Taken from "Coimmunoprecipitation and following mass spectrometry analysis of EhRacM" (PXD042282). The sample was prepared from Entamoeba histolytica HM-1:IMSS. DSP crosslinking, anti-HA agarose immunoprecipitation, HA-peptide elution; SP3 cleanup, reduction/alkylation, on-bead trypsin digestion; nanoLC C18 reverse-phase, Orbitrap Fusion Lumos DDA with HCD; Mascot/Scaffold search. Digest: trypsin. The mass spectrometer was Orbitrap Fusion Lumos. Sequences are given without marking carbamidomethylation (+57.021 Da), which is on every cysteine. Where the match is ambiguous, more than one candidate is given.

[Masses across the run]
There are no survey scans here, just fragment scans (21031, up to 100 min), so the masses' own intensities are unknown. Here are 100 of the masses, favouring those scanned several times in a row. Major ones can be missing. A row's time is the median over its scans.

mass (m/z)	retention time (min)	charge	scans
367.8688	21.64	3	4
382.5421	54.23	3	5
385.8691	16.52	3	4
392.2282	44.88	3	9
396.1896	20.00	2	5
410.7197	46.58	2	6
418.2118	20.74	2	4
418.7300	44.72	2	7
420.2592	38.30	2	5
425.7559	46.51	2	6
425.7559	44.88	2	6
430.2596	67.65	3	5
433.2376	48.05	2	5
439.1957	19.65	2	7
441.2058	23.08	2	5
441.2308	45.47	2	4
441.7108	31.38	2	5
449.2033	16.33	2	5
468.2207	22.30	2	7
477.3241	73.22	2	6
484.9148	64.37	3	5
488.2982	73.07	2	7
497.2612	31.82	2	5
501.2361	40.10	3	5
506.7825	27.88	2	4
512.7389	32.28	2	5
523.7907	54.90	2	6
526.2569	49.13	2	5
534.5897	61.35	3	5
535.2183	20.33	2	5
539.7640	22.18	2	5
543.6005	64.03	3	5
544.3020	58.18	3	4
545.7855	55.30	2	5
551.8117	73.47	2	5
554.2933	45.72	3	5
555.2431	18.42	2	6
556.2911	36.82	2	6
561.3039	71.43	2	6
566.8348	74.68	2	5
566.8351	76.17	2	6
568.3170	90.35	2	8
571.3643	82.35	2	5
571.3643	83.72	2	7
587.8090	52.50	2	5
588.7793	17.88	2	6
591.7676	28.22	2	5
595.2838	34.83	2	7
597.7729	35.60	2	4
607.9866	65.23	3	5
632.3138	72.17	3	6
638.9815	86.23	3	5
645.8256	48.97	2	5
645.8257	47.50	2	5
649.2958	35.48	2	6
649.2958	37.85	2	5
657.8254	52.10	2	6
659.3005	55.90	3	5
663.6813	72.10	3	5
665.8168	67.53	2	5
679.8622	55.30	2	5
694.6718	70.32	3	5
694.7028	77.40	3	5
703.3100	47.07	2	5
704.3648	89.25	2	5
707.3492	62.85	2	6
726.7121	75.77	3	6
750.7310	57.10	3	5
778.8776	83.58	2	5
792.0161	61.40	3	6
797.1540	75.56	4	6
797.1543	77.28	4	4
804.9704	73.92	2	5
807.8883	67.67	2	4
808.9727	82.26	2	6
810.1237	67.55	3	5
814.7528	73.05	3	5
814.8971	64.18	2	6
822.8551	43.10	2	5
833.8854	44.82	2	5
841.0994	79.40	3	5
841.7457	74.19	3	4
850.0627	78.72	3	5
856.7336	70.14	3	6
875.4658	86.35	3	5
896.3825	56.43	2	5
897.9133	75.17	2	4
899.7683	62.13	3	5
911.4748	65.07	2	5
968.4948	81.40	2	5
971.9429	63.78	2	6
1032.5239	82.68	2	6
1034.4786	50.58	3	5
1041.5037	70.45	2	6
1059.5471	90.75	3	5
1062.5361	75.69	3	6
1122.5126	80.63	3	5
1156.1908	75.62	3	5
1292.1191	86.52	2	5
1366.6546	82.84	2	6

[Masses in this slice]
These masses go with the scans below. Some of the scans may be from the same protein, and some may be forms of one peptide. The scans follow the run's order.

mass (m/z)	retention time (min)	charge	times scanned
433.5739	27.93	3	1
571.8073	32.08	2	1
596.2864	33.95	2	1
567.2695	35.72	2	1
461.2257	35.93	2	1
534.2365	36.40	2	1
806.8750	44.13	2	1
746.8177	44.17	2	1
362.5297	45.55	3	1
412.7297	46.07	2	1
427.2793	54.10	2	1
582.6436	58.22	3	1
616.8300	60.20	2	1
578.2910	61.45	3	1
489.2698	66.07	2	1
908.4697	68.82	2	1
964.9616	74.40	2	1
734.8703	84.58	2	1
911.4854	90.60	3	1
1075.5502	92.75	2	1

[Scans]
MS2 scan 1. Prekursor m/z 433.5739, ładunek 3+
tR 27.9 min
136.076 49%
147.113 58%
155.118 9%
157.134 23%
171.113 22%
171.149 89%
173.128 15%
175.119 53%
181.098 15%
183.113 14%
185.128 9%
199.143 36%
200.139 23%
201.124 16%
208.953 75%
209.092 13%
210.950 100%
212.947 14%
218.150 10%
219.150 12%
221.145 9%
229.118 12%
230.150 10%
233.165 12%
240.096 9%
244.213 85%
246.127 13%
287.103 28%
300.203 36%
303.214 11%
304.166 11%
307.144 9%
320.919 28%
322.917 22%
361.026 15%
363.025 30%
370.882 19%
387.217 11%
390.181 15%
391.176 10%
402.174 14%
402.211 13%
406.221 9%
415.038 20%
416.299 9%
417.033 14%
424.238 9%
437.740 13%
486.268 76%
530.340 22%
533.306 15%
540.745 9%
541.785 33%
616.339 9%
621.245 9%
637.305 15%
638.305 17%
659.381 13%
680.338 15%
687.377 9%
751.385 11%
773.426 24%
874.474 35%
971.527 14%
Proposed peptides: {"VVEPTNENIKR": "confident"}
From: Acyl-coA synthetase, putative (EHI_131880, C4M5D7)
Marked peaks: y1+ (175.119) | y2+ (303.214) | y3+ (416.299) | y4+ (530.340) | y5+ (659.381) | y6+ (773.426) | y6++ (387.217) | y7+ (874.474) | y7++ (437.740) | y8+ (971.527) | y8++ (486.268) | b2+ (199.143) | y3-NH3++ (200.139) | y9-H2O++ (541.785) | a2+ (171.149)

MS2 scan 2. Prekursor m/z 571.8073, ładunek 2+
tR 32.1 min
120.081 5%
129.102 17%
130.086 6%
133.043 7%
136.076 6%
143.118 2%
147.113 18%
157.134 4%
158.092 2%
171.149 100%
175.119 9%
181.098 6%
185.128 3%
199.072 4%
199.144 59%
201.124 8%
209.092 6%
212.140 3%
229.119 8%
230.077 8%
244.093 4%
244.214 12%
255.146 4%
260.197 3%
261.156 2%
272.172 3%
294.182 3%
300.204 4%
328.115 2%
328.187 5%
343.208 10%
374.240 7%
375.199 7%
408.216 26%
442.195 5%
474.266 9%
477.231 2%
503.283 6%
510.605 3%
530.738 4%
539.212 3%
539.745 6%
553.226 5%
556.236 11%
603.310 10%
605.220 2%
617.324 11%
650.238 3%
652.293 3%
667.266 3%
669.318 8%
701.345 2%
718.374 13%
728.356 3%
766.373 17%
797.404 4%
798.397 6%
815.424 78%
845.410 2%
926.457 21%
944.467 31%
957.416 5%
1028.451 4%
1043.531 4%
Relative to scan 1, this peptide measures about 156.10 Da lighter. Shared peaks include scan 1's b2+. Shifted by that mass: that scan's y2+ to 147.113 (y1+ here), y3+ to 260.197 (y2+ here), y4+ to 374.240 (y3+ here), y5+ to 503.283 (y4+ here), y6+ to 617.324 (y5+ here).
Proposed peptides: {"VVEPTNENIK": "confident"}
From: Acyl-coA synthetase, putative (EHI_131880, C4M5D7)
Marked peaks: y1+ (147.113) | y2+ (260.197) | y3+ (374.240) | y4+ (503.283) | y5+ (617.324) | y6+ (718.374) | y7+ (815.424) | y7++ (408.216) | y8+ (944.467) | y9+ (1043.531) | b2+ (199.144) | b3+ (328.187) | y1-H2O+ (129.102) | y1-NH3+ (130.086) | y6-NH3+ (701.345) | y7-NH3+ (798.397) | y8-H2O+ (926.457) | a2+ (171.149) | VE-CO internal (201.124) | VE internal (229.119) | NE internal (244.093) | EPTN internal (442.195) | PTNEN internal (556.236) | PTNENI internal (669.318)

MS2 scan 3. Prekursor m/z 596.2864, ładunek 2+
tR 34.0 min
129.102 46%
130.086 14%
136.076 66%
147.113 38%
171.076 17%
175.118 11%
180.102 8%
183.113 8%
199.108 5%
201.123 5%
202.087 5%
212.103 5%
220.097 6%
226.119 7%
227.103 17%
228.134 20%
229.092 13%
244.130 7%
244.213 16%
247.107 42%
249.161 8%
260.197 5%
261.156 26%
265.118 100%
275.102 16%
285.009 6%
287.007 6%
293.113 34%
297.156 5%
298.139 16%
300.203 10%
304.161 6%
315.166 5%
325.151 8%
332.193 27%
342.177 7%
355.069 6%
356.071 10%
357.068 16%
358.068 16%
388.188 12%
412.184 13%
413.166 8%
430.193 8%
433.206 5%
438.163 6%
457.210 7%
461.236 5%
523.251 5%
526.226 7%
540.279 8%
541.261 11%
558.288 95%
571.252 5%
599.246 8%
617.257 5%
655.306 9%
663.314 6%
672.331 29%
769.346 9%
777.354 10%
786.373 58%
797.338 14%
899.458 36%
Proposed peptides: {"EYLNNPEANK": "confident"}
From: Acyl-coA synthetase, putative (EHI_131880, C4M5D7)
Marked peaks: y1+ (147.113) | y2+ (261.156) | y3+ (332.193) | y4+ (461.236) | y5+ (558.288) | y6+ (672.331) | y7+ (786.373) | y8+ (899.458) | b2+ (293.113) | y1-H2O+ (129.102) | y1-NH3+ (130.086) | y2-NH3+ (244.130) | y3-NH3+ (315.166) | y5-H2O+ (540.279) | y5-NH3+ (541.261) | y6-NH3+ (655.306) | y7-NH3+ (769.346) | y9-NH3++ (523.251) | b2-H2O+ (275.102) | b3-H2O+ (388.188) | b5-NH3+ (617.257) | a2+ (265.118) | PE-CO internal (199.108) | NP internal (212.103) | PE internal (227.103) | LN internal (228.134) | NN internal (229.092) | PEA internal (298.139) | LNN internal (342.177) | NPEA internal (412.184) | imm(Y) (136.076)

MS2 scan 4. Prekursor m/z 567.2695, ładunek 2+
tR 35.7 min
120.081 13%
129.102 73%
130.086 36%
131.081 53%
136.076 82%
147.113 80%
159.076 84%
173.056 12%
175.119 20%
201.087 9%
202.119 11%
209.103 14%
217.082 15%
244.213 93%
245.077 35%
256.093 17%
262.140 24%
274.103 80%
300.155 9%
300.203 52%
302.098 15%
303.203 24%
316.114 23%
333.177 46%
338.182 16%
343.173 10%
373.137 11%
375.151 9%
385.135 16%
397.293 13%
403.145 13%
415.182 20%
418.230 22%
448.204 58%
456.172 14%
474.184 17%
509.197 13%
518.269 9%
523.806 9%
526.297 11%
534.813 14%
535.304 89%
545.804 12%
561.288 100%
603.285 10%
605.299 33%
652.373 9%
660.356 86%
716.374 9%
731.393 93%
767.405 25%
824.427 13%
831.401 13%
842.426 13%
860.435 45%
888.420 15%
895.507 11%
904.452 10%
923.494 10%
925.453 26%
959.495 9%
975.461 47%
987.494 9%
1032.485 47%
Proposed peptides: {"TGDEAVLDADK": "confident"}
From: Acyl-coA synthetase, putative (EHI_131880, C4M5D7)
Marked peaks: y1+ (147.113) | y2+ (262.140) | y3+ (333.177) | y4+ (448.204) | y5+ (561.288) | y6+ (660.356) | y7+ (731.393) | y8+ (860.435) | y9+ (975.461) | y10+ (1032.485) | b2+ (159.076) | b3+ (274.103) | b4+ (403.145) | b5+ (474.184) | y1-H2O+ (129.102) | y1-NH3+ (130.086) | y8-H2O+ (842.426) | b3-H2O+ (256.093) | b4-H2O+ (385.135) | b5-H2O+ (456.172) | a2+ (131.081) | a4+ (375.151) | GD internal (173.056) | EA internal (201.087) | DE-CO internal (217.082) | DE internal (245.077) | EAV internal (300.155) | GDE internal (302.098) | DEA internal (316.114) | GDEA internal (373.137) | DEAV internal (415.182)

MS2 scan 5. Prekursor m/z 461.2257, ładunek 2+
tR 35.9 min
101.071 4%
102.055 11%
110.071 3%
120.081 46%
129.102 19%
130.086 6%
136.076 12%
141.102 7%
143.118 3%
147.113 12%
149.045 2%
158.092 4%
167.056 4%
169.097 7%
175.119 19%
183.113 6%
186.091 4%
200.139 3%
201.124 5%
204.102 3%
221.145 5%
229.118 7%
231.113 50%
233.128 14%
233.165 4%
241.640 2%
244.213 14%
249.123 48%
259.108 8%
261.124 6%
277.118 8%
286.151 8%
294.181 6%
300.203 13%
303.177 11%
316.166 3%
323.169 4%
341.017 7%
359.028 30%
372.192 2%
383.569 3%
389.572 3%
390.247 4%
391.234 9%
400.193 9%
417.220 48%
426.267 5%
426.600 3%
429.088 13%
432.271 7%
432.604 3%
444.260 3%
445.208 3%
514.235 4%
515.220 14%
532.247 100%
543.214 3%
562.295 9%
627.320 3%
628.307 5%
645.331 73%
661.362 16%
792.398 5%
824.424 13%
Proposed peptides: {"EFLDNQR": "confident"}
From: Acyl-coA synthetase, putative (EHI_131880, C4M5D7)
Marked peaks: y1+ (175.119) | y2+ (303.177) | y3+ (417.220) | y4+ (532.247) | y5+ (645.331) | y5++ (323.169) | y6+ (792.398) | b2+ (277.118) | y1-NH3+ (158.092) | y2-NH3+ (286.151) | y3-NH3+ (400.193) | y4-H2O+ (514.235) | y4-NH3+ (515.220) | y5-H2O+ (627.320) | y5-NH3+ (628.307) | b2-H2O+ (259.108) | b3-H2O+ (372.192) | a1+ (102.055) | a2+ (249.123) | LD-CO internal (201.124) | LD internal (229.118) | imm(Q) (101.071) | imm(F) (120.081)

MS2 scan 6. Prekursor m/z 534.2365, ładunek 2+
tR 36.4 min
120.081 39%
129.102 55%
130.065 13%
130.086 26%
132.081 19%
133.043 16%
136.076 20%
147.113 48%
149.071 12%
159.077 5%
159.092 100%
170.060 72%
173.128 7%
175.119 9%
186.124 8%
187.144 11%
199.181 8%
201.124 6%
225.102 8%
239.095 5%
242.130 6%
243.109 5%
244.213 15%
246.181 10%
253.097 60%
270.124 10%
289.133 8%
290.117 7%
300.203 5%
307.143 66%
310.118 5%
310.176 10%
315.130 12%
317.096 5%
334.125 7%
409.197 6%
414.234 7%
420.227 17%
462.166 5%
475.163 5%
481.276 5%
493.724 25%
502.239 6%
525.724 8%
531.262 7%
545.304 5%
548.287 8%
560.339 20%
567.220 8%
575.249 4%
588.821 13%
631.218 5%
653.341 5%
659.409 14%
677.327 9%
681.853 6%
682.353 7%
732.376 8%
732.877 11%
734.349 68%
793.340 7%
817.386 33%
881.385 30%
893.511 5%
Proposed peptides: {"WM(+15.99)GEQICK": "confident"}
From: Acyl-coA synthetase, putative (EHI_131880, C4M5D7)
Marked peaks: y1+ (147.113) | y2+ (307.143) | y3+ (420.227) | y4+ (548.287) | y5+ (677.327) | y6+ (734.349) | y7+ (881.385) | b2+ (334.125) | y1-H2O+ (129.102) | y1-NH3+ (130.086) | y2-H2O+ (289.133) | y2-NH3+ (290.117) | y4-NH3+ (531.262) | y7-CH4SO+ (817.386) | b2-CH4SO+ (270.124) | b5-NH3+ (631.218) | p-CH4SO++ (502.239) | p-NH3++ (525.724) | GEQ internal (315.130) | M(+15.99)GEQ internal (462.166) | imm(C(cam)) (133.043) | imm(W) (159.092)

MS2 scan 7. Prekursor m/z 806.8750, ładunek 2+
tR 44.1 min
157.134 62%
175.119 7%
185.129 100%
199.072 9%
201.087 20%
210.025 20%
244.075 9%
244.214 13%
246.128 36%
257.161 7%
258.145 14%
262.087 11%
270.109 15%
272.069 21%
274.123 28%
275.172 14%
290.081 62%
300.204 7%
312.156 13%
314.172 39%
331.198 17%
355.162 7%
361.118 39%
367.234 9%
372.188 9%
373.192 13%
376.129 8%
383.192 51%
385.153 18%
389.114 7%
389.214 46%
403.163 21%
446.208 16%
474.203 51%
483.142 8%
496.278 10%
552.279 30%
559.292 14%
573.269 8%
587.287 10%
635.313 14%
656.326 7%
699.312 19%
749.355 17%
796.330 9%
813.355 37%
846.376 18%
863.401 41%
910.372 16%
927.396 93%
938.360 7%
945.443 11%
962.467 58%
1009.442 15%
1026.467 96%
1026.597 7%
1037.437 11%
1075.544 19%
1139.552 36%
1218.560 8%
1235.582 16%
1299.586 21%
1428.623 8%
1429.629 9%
Proposed peptides: {"LAECIVNNM(+15.99)YNQK": "confident"}
From: Acyl-coA synthetase, putative (EHI_131880, C4M5D7)
Marked peaks: y2+ (275.172) | y3+ (389.214) | y4+ (552.279) | y5+ (699.312) | y6+ (813.355) | y7+ (927.396) | y8+ (1026.467) | y9+ (1139.552) | y10+ (1299.586) | y11+ (1428.623) | b2+ (185.129) | b3+ (314.172) | b4+ (474.203) | b5+ (587.287) | y2-H2O+ (257.161) | y2-NH3+ (258.145) | y3-NH3+ (372.188) | y5-CH4SO+ (635.313) | y6-CH4SO+ (749.355) | y6-NH3+ (796.330) | y7-CH4SO+ (863.401) | y7-NH3+ (910.372) | y8-CH4SO+ (962.467) | y8-NH3+ (1009.442) | y10-CH4SO+ (1235.582) | a2+ (157.134) | a4+ (446.208) | a5+ (559.292) | AE internal (201.087) | CI-CO internal (246.128) | NM(+15.99) internal (262.087) | EC-H2O internal (272.069) | CI internal (274.123) | EC internal (290.081) | AEC internal (361.118) | CIV internal (373.192) | NNM(+15.99) internal (376.129) | ECI-H2O internal (385.153) | ECI internal (403.163) | y11+ iso1 (1429.629)

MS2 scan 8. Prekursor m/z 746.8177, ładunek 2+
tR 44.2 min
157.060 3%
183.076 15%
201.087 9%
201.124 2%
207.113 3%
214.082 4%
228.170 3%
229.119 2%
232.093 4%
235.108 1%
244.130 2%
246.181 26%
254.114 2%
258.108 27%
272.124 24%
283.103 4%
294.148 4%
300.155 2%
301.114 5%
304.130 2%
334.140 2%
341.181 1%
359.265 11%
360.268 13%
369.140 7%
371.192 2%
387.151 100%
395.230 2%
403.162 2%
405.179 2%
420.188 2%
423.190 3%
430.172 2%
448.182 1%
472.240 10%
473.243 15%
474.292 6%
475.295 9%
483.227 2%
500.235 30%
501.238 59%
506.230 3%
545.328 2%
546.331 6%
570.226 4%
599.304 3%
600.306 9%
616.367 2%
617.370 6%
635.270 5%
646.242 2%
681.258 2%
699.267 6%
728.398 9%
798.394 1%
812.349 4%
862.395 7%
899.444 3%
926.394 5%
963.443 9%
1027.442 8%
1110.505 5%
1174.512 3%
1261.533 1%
Proposed peptides: {"SGSSFTNLEM(+15.99)EM(+15.99)K": "probable"}
From: Acyl-coA synthetase, putative (EHI_131880, C4M5D7)
Marked peaks: y2+ (294.148) | y3+ (423.190) | y4+ (570.226) | y5+ (699.267) | y6+ (812.349) | y7+ (926.394) | y8+ (1027.442) | y9+ (1174.512) | y10+ (1261.533) | b3+ (232.093) | y3-H2O+ (405.179) | y4-CH4SO+ (506.230) | y5-CH4SO+ (635.270) | y5-H2O+ (681.258) | y7-CH4SO+ (862.395) | y8-CH4SO+ (963.443) | y9-CH4SO+ (1110.505) | b3-H2O+ (214.082) | b4-H2O+ (301.114) | b5-H2O+ (448.182)

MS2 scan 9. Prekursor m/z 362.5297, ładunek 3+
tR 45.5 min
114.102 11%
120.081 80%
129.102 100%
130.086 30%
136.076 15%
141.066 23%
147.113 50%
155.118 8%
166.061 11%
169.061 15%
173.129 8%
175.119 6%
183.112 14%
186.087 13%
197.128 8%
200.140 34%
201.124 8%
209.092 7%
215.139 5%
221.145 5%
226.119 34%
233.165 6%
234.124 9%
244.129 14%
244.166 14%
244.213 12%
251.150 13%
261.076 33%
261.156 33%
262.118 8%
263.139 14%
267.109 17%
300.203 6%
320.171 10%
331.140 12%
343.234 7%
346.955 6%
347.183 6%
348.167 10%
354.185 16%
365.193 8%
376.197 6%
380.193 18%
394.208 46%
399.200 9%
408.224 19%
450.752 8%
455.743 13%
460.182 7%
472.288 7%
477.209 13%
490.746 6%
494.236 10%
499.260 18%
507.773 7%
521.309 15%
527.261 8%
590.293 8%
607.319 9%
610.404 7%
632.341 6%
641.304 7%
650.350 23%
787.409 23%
Proposed peptides: {"ANIHELFNK": "confident"}
From: Acyl-coA synthetase, putative (EHI_131880, C4M5D7)
Marked peaks: y1+ (147.113) | y2+ (261.156) | y3+ (408.224) | y4+ (521.309) | y5+ (650.350) | y6+ (787.409) | y6++ (394.208) | y6+++ (263.139) | y7++ (450.752) | y8++ (507.773) | b2+ (186.087) | y1-H2O+ (129.102) | y1-NH3+ (130.086) | y2-NH3+ (244.129) | y5-H2O+ (632.341) | y8-NH3++ (499.260) | b2-NH3+ (169.061) | NIH internal (365.193) | IHE internal (380.193) | NIHE internal (494.236) | HELF internal (527.261) | imm(F) (120.081)

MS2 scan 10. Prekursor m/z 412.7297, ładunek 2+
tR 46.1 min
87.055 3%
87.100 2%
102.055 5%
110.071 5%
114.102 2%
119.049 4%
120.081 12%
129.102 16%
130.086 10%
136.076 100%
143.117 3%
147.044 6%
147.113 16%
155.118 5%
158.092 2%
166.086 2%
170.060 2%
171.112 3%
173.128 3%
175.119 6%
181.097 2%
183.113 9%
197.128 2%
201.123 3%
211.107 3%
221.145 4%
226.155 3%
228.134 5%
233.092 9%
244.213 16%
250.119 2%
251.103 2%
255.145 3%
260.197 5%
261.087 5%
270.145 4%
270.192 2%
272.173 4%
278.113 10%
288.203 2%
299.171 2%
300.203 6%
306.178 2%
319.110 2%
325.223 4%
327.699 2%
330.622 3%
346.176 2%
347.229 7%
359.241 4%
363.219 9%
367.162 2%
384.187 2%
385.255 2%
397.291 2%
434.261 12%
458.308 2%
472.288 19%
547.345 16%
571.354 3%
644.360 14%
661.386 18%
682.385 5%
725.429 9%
Proposed peptides: {"YNLSSLK": "confident"}
From: Acyl-coA synthetase, putative (EHI_131880, C4M5D7)
Marked peaks: y1+ (147.113) | y2+ (260.197) | y3+ (347.229) | y4+ (434.261) | y5+ (547.345) | y6+ (661.386) | b2+ (278.113) | y1-H2O+ (129.102) | y1-NH3+ (130.086) | y6-NH3+ (644.360) | b2-NH3+ (261.087) | a2+ (250.119) | LS-CO internal (173.128) | LS-H2O internal (183.113) | LS internal (201.123) | NL internal (228.134) | imm(N) (87.055) | imm(Y) (136.076)

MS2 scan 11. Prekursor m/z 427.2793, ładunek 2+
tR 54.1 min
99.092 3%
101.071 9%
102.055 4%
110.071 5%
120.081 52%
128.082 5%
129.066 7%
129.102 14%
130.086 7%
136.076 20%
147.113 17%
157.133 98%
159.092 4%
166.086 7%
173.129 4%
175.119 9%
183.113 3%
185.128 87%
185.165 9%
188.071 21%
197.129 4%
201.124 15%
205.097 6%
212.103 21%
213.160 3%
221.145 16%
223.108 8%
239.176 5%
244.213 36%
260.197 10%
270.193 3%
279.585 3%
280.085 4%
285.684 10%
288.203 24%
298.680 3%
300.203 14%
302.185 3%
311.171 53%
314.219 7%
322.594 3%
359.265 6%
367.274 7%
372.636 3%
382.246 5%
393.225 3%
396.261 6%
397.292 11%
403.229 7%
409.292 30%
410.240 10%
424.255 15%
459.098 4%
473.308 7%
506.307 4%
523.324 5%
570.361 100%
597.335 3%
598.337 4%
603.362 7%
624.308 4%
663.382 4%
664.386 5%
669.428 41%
Proposed peptides: {"ALVPNVIK": "confident"}
From: Acyl-coA synthetase, putative (EHI_131880, C4M5D7)
Marked peaks: y1+ (147.113) | y2+ (260.197) | y3+ (359.265) | y4+ (473.308) | y5+ (570.361) | y5++ (285.684) | y6+ (669.428) | b2+ (185.128) | y1-H2O+ (129.102) | y1-NH3+ (130.086) | a2+ (157.133) | LV-CO internal (185.165) | VP internal (197.129) | PN internal (212.103) | LV internal (213.160) | VPN internal (311.171) | VPNV internal (410.240) | LVPN internal (424.255)

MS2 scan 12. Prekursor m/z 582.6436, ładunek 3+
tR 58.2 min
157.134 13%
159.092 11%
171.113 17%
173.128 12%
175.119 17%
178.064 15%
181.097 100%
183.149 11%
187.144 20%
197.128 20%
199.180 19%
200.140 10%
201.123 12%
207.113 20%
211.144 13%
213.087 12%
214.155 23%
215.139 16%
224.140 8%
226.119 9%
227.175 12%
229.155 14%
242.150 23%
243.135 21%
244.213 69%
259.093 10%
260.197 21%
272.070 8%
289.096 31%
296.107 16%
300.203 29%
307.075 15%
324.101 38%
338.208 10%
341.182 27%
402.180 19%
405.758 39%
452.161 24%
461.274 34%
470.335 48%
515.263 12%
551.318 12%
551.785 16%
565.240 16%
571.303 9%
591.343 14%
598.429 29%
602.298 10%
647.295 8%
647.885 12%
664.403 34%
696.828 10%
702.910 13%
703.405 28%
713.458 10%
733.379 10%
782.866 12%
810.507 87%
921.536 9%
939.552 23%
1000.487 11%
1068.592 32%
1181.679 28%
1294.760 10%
Proposed peptides: {"YCQLLEEPDKPLIK": "confident"}
From: Acyl-coA synthetase, putative (EHI_131880, C4M5D7)
Marked peaks: y2+ (260.197) | y3++ (187.144) | y4+ (470.335) | y5+ (598.429) | y6+ (713.458) | y7+ (810.507) | y7++ (405.758) | y8+ (939.552) | y9+ (1068.592) | y10+ (1181.679) | y10++ (591.343) | y11+ (1294.760) | y11++ (647.885) | b2+ (324.101) | b3+ (452.161) | b4+ (565.240) | y8-H2O+ (921.536) | y8-H2O++ (461.274) | y12-H2O++ (702.910) | y12-NH3++ (703.405) | a2+ (296.107) | PL-CO internal (183.149) | LL-CO internal (199.180) | PL internal (211.144) | PD internal (213.087) | QL-CO internal (214.155) | LE-CO internal (215.139) | LL internal (227.175) | QL internal (242.150) | LE internal (243.135) | EE internal (259.093) | CQ internal (289.096) | PDK internal (341.182) | CQL internal (402.180) | CQLL internal (515.263) | PDKPL internal (551.318) | PDKPLI internal (664.403)

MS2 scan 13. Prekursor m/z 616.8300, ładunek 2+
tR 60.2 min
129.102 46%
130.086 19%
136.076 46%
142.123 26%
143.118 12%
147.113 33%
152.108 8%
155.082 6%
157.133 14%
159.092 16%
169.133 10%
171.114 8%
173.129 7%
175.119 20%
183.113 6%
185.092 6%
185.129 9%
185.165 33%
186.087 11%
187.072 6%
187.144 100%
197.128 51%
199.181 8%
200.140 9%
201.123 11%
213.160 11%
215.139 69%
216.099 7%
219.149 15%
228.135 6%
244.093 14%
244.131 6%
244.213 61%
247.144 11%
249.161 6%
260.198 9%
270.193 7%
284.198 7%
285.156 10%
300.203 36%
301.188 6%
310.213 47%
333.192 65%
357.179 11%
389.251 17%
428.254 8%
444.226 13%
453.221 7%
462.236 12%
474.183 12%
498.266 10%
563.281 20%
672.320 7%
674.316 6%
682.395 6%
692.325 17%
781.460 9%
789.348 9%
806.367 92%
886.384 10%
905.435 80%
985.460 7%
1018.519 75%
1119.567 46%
Proposed peptides: {"ITLVNETEWK": "confident"}
From: Acyl-coA synthetase, putative (EHI_131880, C4M5D7)
Marked peaks: y1+ (147.113) | y2+ (333.192) | y3+ (462.236) | y4+ (563.281) | y5+ (692.325) | y6+ (806.367) | y7+ (905.435) | y7++ (453.221) | y8+ (1018.519) | y9+ (1119.567) | b2+ (215.139) | y1-H2O+ (129.102) | y1-NH3+ (130.086) | y3-H2O+ (444.226) | y5-H2O+ (674.316) | y6-NH3+ (789.348) | b2-H2O+ (197.128) | b3-H2O+ (310.213) | a2+ (187.144) | LV-CO internal (185.165) | LV internal (213.160) | NE-CO internal (216.099) | NE internal (244.093) | NETE internal (474.183) | imm(W) (159.092)

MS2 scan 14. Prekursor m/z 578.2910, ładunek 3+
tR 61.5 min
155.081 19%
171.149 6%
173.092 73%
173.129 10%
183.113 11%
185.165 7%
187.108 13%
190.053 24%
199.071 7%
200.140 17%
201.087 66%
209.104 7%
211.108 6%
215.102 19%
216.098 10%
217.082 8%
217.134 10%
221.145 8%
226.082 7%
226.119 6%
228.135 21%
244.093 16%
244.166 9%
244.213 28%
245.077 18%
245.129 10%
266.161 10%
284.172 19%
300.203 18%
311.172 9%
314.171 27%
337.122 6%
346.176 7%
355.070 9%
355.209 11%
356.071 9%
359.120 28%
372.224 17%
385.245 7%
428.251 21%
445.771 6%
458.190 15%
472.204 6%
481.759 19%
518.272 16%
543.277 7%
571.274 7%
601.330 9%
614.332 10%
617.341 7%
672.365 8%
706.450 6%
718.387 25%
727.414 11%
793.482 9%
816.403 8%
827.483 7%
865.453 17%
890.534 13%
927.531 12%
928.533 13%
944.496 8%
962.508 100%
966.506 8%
Proposed peptides: {"AEVDENIPFTVYAHK": "confident"}
From: Acyl-coA synthetase, putative (EHI_131880, C4M5D7)
Marked peaks: y2+ (284.172) | y3+ (355.209) | y4+ (518.272) | y5+ (617.341) | y6+ (718.387) | y7+ (865.453) | y8+ (962.508) | y8++ (481.759) | b2+ (201.087) | y2-H2O+ (266.161) | y8-H2O+ (944.496) | a2+ (173.092) | PFT internal (346.176) | DEN internal (359.120) | VDEN internal (458.190) | DENI internal (472.204)
Probable second peptide in the scan: LNTVIWPSPK [z=2] - b2+ (228.135) | y2+ (244.166) | b4+ (428.251) | y5+ (614.332) | b6+ (727.414) | y8+ (927.531)

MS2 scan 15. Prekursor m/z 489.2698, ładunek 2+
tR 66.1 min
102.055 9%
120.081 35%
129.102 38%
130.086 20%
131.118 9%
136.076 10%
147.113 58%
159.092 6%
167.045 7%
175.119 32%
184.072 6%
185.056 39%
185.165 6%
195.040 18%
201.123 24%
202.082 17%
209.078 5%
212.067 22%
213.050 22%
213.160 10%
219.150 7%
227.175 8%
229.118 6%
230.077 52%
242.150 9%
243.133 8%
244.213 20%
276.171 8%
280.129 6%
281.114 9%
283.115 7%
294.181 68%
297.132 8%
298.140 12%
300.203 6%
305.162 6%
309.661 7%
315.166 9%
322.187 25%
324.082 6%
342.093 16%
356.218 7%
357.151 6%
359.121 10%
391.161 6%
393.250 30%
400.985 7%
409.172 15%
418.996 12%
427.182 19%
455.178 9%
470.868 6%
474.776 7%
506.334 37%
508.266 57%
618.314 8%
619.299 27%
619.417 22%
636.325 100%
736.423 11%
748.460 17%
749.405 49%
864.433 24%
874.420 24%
Proposed peptides: {"LDLNEFVK": "likely"}
From: RBR-type E3 ubiquitin transferase (EHI_080850, C4MAD3), if the peptide is right
Marked peaks: y1+ (147.113) | y3+ (393.250) | y5+ (636.325) | y6+ (749.405) | y7+ (864.433) | b2+ (229.118) | y1-H2O+ (129.102) | y1-NH3+ (130.086) | y5-H2O+ (618.314) | y5-NH3+ (619.299) | y5-H2O++ (309.661) | a2+ (201.123) | NEF internal (391.161) | imm(E) (102.055) | imm(F) (120.081)

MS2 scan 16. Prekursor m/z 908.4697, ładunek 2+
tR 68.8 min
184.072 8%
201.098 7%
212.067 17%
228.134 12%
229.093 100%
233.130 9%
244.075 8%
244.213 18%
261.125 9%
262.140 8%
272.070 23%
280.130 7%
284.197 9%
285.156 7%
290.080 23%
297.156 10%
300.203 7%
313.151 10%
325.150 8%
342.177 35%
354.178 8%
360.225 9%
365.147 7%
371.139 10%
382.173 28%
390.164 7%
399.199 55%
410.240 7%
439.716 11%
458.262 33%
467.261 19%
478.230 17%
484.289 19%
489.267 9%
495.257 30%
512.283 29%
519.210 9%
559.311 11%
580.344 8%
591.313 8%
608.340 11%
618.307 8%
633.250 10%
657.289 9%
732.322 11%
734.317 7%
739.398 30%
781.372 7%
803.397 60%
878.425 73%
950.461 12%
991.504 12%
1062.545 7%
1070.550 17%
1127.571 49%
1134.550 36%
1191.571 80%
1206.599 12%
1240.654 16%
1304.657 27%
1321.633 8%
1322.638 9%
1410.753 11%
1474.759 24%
Proposed peptides: {"NNIGLIGPSFPM(+15.99)TPVDK": "confident"}
From: Acyl-coA synthetase, putative (EHI_131880, C4M5D7)
Marked peaks: y2+ (262.140) | y4+ (458.262) | y5+ (559.311) | y7+ (803.397) | y8+ (950.461) | y10+ (1134.550) | y11+ (1191.571) | y12+ (1304.657) | y14+ (1474.759) | b2+ (229.093) | b3+ (342.177) | b4+ (399.199) | b5+ (512.283) | y7-CH4SO+ (739.398) | y10-CH4SO+ (1070.550) | y11-CH4SO+ (1127.571) | y12-CH4SO+ (1240.654) | b2-NH3+ (212.067) | b3-NH3+ (325.150) | b4-NH3+ (382.173) | b5-NH3+ (495.257) | b6-NH3+ (608.340) | a2+ (201.098) | a5+ (484.289) | NI internal (228.134) | IGL internal (284.197) | NIG internal (285.156) | PM(+15.99)TPVD internal (657.289)

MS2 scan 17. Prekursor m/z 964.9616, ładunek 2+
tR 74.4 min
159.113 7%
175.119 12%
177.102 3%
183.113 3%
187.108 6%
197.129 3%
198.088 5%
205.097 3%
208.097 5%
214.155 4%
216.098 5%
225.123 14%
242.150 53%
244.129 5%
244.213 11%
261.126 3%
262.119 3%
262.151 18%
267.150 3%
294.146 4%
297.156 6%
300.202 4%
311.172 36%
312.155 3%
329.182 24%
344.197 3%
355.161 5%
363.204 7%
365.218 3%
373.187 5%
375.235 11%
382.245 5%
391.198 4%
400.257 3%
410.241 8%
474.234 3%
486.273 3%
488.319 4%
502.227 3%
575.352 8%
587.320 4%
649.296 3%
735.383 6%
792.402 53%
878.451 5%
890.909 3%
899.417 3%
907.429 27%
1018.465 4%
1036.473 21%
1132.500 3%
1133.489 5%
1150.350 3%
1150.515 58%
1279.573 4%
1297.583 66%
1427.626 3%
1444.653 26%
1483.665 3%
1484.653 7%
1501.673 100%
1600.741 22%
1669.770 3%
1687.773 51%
Proposed peptides: {"LQSVGFFNEDGCSLLSR": "confident"}
From: Acyl-coA synthetase, putative (EHI_131880, C4M5D7)
Marked peaks: y1+ (175.119) | y2+ (262.151) | y3+ (375.235) | y4+ (488.319) | y5+ (575.352) | y6+ (735.383) | y7+ (792.402) | y8+ (907.429) | y9+ (1036.473) | y10+ (1150.515) | y11+ (1297.583) | y11++ (649.296) | y12+ (1444.653) | y13+ (1501.673) | y14+ (1600.741) | y15+ (1687.773) | b2+ (242.150) | b3+ (329.182) | y9-H2O+ (1018.465) | y10-H2O+ (1132.500) | y10-NH3+ (1133.489) | y11-H2O+ (1279.573) | y12-NH3+ (1427.626) | y13-H2O+ (1483.665) | y13-NH3+ (1484.653) | y15-H2O+ (1669.770) | y16-H2O++ (899.417) | b2-NH3+ (225.123) | b3-H2O+ (311.172) | b3-NH3+ (312.155) | b4-H2O+ (410.241) | a2+ (214.155) | SV-CO internal (159.113) | GF-CO internal (177.102) | SV internal (187.108) | QS-H2O internal (198.088) | GF internal (205.097) | QS internal (216.098) | SVG internal (244.129) | FN internal (262.119) | SVGF internal (391.198)

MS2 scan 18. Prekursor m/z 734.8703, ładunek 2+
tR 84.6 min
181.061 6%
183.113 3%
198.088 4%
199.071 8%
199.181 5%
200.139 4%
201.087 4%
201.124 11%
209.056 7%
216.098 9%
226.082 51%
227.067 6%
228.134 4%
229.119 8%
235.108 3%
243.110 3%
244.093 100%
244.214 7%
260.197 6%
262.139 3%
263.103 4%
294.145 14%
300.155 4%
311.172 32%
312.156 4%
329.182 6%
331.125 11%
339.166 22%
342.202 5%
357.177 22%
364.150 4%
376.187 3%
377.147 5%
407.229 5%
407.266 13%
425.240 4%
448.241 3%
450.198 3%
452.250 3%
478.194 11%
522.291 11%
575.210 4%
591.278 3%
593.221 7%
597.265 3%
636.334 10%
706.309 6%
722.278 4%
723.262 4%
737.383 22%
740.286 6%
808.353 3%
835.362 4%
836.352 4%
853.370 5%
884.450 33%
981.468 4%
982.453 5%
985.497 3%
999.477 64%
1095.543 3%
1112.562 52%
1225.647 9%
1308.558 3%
Proposed peptides: {"ENILDFTNDFIK": "confident"}
From: Acyl-coA synthetase, putative (EHI_131880, C4M5D7)
Marked peaks: y2+ (260.197) | y3+ (407.266) | y4+ (522.291) | y5+ (636.334) | y6+ (737.383) | y7+ (884.450) | y8+ (999.477) | y9+ (1112.562) | y10+ (1225.647) | b2+ (244.093) | b3+ (357.177) | y8-H2O+ (981.468) | y8-NH3+ (982.453) | y9-NH3+ (1095.543) | b2-H2O+ (226.082) | b2-NH3+ (227.067) | b3-H2O+ (339.166) | b4-H2O+ (452.250) | a2+ (216.098) | a3+ (329.182) | NI-CO internal (200.139) | LD-CO internal (201.124) | NI internal (228.134) | LD internal (229.119) | DF-CO internal (235.108) | DF internal (263.103) | TND internal (331.125) | ILD internal (342.202) | DFT internal (364.150) | LDF internal (376.187) | NDF internal (377.147) | DFTN internal (478.194)

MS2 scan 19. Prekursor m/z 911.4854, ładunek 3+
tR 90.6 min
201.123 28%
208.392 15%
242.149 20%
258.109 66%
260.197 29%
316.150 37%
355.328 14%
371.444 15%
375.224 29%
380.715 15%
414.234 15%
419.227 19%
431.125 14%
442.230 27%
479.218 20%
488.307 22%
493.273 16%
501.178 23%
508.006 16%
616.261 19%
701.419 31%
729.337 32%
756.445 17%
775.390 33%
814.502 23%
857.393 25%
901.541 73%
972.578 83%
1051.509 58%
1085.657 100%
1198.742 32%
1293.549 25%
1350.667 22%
Proposed peptides: {"VTDYAQN(+0.98)GDKEALQLLASLNVLDLK": "probable"}
From: Acyl-coA synthetase, putative (EHI_131880, C4M5D7)
Marked peaks: y2+ (260.197) | y3+ (375.224) | y4+ (488.307) | y6+ (701.419) | y7+ (814.502) | y8+ (901.541) | y9+ (972.578) | y10+ (1085.657) | y11+ (1198.742) | b2+ (201.123) | b3+ (316.150) | b4+ (479.218) | b12+ (1293.549) | LQ internal (242.149) | SLNV internal (414.234) | EALQ internal (442.230)

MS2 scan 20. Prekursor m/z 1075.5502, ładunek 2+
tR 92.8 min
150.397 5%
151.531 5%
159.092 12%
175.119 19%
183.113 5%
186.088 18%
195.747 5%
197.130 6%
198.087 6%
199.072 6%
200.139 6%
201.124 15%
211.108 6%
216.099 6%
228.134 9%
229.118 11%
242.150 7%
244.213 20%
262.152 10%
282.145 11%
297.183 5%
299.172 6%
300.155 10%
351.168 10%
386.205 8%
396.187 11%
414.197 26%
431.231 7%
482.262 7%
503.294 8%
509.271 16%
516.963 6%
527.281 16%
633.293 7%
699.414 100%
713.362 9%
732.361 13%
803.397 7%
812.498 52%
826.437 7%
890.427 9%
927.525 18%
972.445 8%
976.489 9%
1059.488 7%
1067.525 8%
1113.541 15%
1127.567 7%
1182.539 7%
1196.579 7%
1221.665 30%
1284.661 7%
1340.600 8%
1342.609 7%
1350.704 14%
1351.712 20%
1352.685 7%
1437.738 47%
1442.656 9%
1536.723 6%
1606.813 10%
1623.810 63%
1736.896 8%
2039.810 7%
Proposed peptides: {"EVANIWSEFFDIPVGALSR": "confident"}
From: Acyl-coA synthetase, putative (EHI_131880, C4M5D7)
Marked peaks: y1+ (175.119) | y2+ (262.152) | y5+ (503.294) | y7+ (699.414) | y8+ (812.498) | y9+ (927.525) | y11+ (1221.665) | y12+ (1350.704) | y13+ (1437.738) | y14+ (1623.810) | y15+ (1736.896) | b2+ (229.118) | b3+ (300.155) | b4+ (414.197) | b5+ (527.281) | b6+ (713.362) | b2-H2O+ (211.108) | b3-H2O+ (282.145) | b4-H2O+ (396.187) | b5-H2O+ (509.271) | a2+ (201.124) | a4+ (386.205) | AN internal (186.088) | PV internal (197.130) | NI-CO internal (200.139) | NI internal (228.134) | GAL internal (242.150) | ANI internal (299.172) | imm(W) (159.092) | y12+ iso1 (1351.712)

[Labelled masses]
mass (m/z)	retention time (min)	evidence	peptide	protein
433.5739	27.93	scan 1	VVEPTNENIKR	Acyl-coA synthetase, putative (C4M5D7)
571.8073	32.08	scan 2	VVEPTNENIK	Acyl-coA synthetase, putative (C4M5D7)
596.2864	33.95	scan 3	EYLNNPEANK	Acyl-coA synthetase, putative (C4M5D7)
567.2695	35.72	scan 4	TGDEAVLDADK	Acyl-coA synthetase, putative (C4M5D7)
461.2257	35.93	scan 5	EFLDNQR	Acyl-coA synthetase, putative (C4M5D7)
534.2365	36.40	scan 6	WM(+15.99)GEQICK	Acyl-coA synthetase, putative (C4M5D7)
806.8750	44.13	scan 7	LAECIVNNM(+15.99)YNQK	Acyl-coA synthetase, putative (C4M5D7)
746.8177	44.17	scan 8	SGSSFTNLEM(+15.99)EM(+15.99)K	Acyl-coA synthetase, putative (C4M5D7)
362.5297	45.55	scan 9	ANIHELFNK	Acyl-coA synthetase, putative (C4M5D7)
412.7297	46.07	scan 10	YNLSSLK	Acyl-coA synthetase, putative (C4M5D7)
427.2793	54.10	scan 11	ALVPNVIK	Acyl-coA synthetase, putative (C4M5D7)
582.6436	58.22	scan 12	YCQLLEEPDKPLIK	Acyl-coA synthetase, putative (C4M5D7)
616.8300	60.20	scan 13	ITLVNETEWK	Acyl-coA synthetase, putative (C4M5D7)
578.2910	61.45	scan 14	AEVDENIPFTVYAHK	Acyl-coA synthetase, putative (C4M5D7)
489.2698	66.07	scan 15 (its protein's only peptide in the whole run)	LDLNEFVK (uncertain)	RBR-type E3 ubiquitin transferase (C4MAD3), if the peptide is right (rests on one peptide)
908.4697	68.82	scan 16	NNIGLIGPSFPM(+15.99)TPVDK	Acyl-coA synthetase, putative (C4M5D7)
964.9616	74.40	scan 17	LQSVGFFNEDGCSLLSR	Acyl-coA synthetase, putative (C4M5D7)
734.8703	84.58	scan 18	ENILDFTNDFIK	Acyl-coA synthetase, putative (C4M5D7)
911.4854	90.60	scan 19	VTDYAQN(+0.98)GDKEALQLLASLNVLDLK	Acyl-coA synthetase, putative (C4M5D7)
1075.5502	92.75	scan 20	EVANIWSEFFDIPVGALSR	Acyl-coA synthetase, putative (C4M5D7)

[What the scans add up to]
- Scans 1, 2, 3, 4, 5, 6, 7, 8, 9, 10, 11, 12, 13, 14, 16, 17, 18, 19 and 20: 19 peptides of Acyl-coA synthetase, putative (EHI_131880, C4M5D7). These scans cover residues 9-37, 130-137, 178-184, 300-306, 394-403, 414-424, 483-495, 560-578, 647-666, 824-831, 873-902, 929-938, 941-965, 979-990 and 996-1012 of its 1014 residues.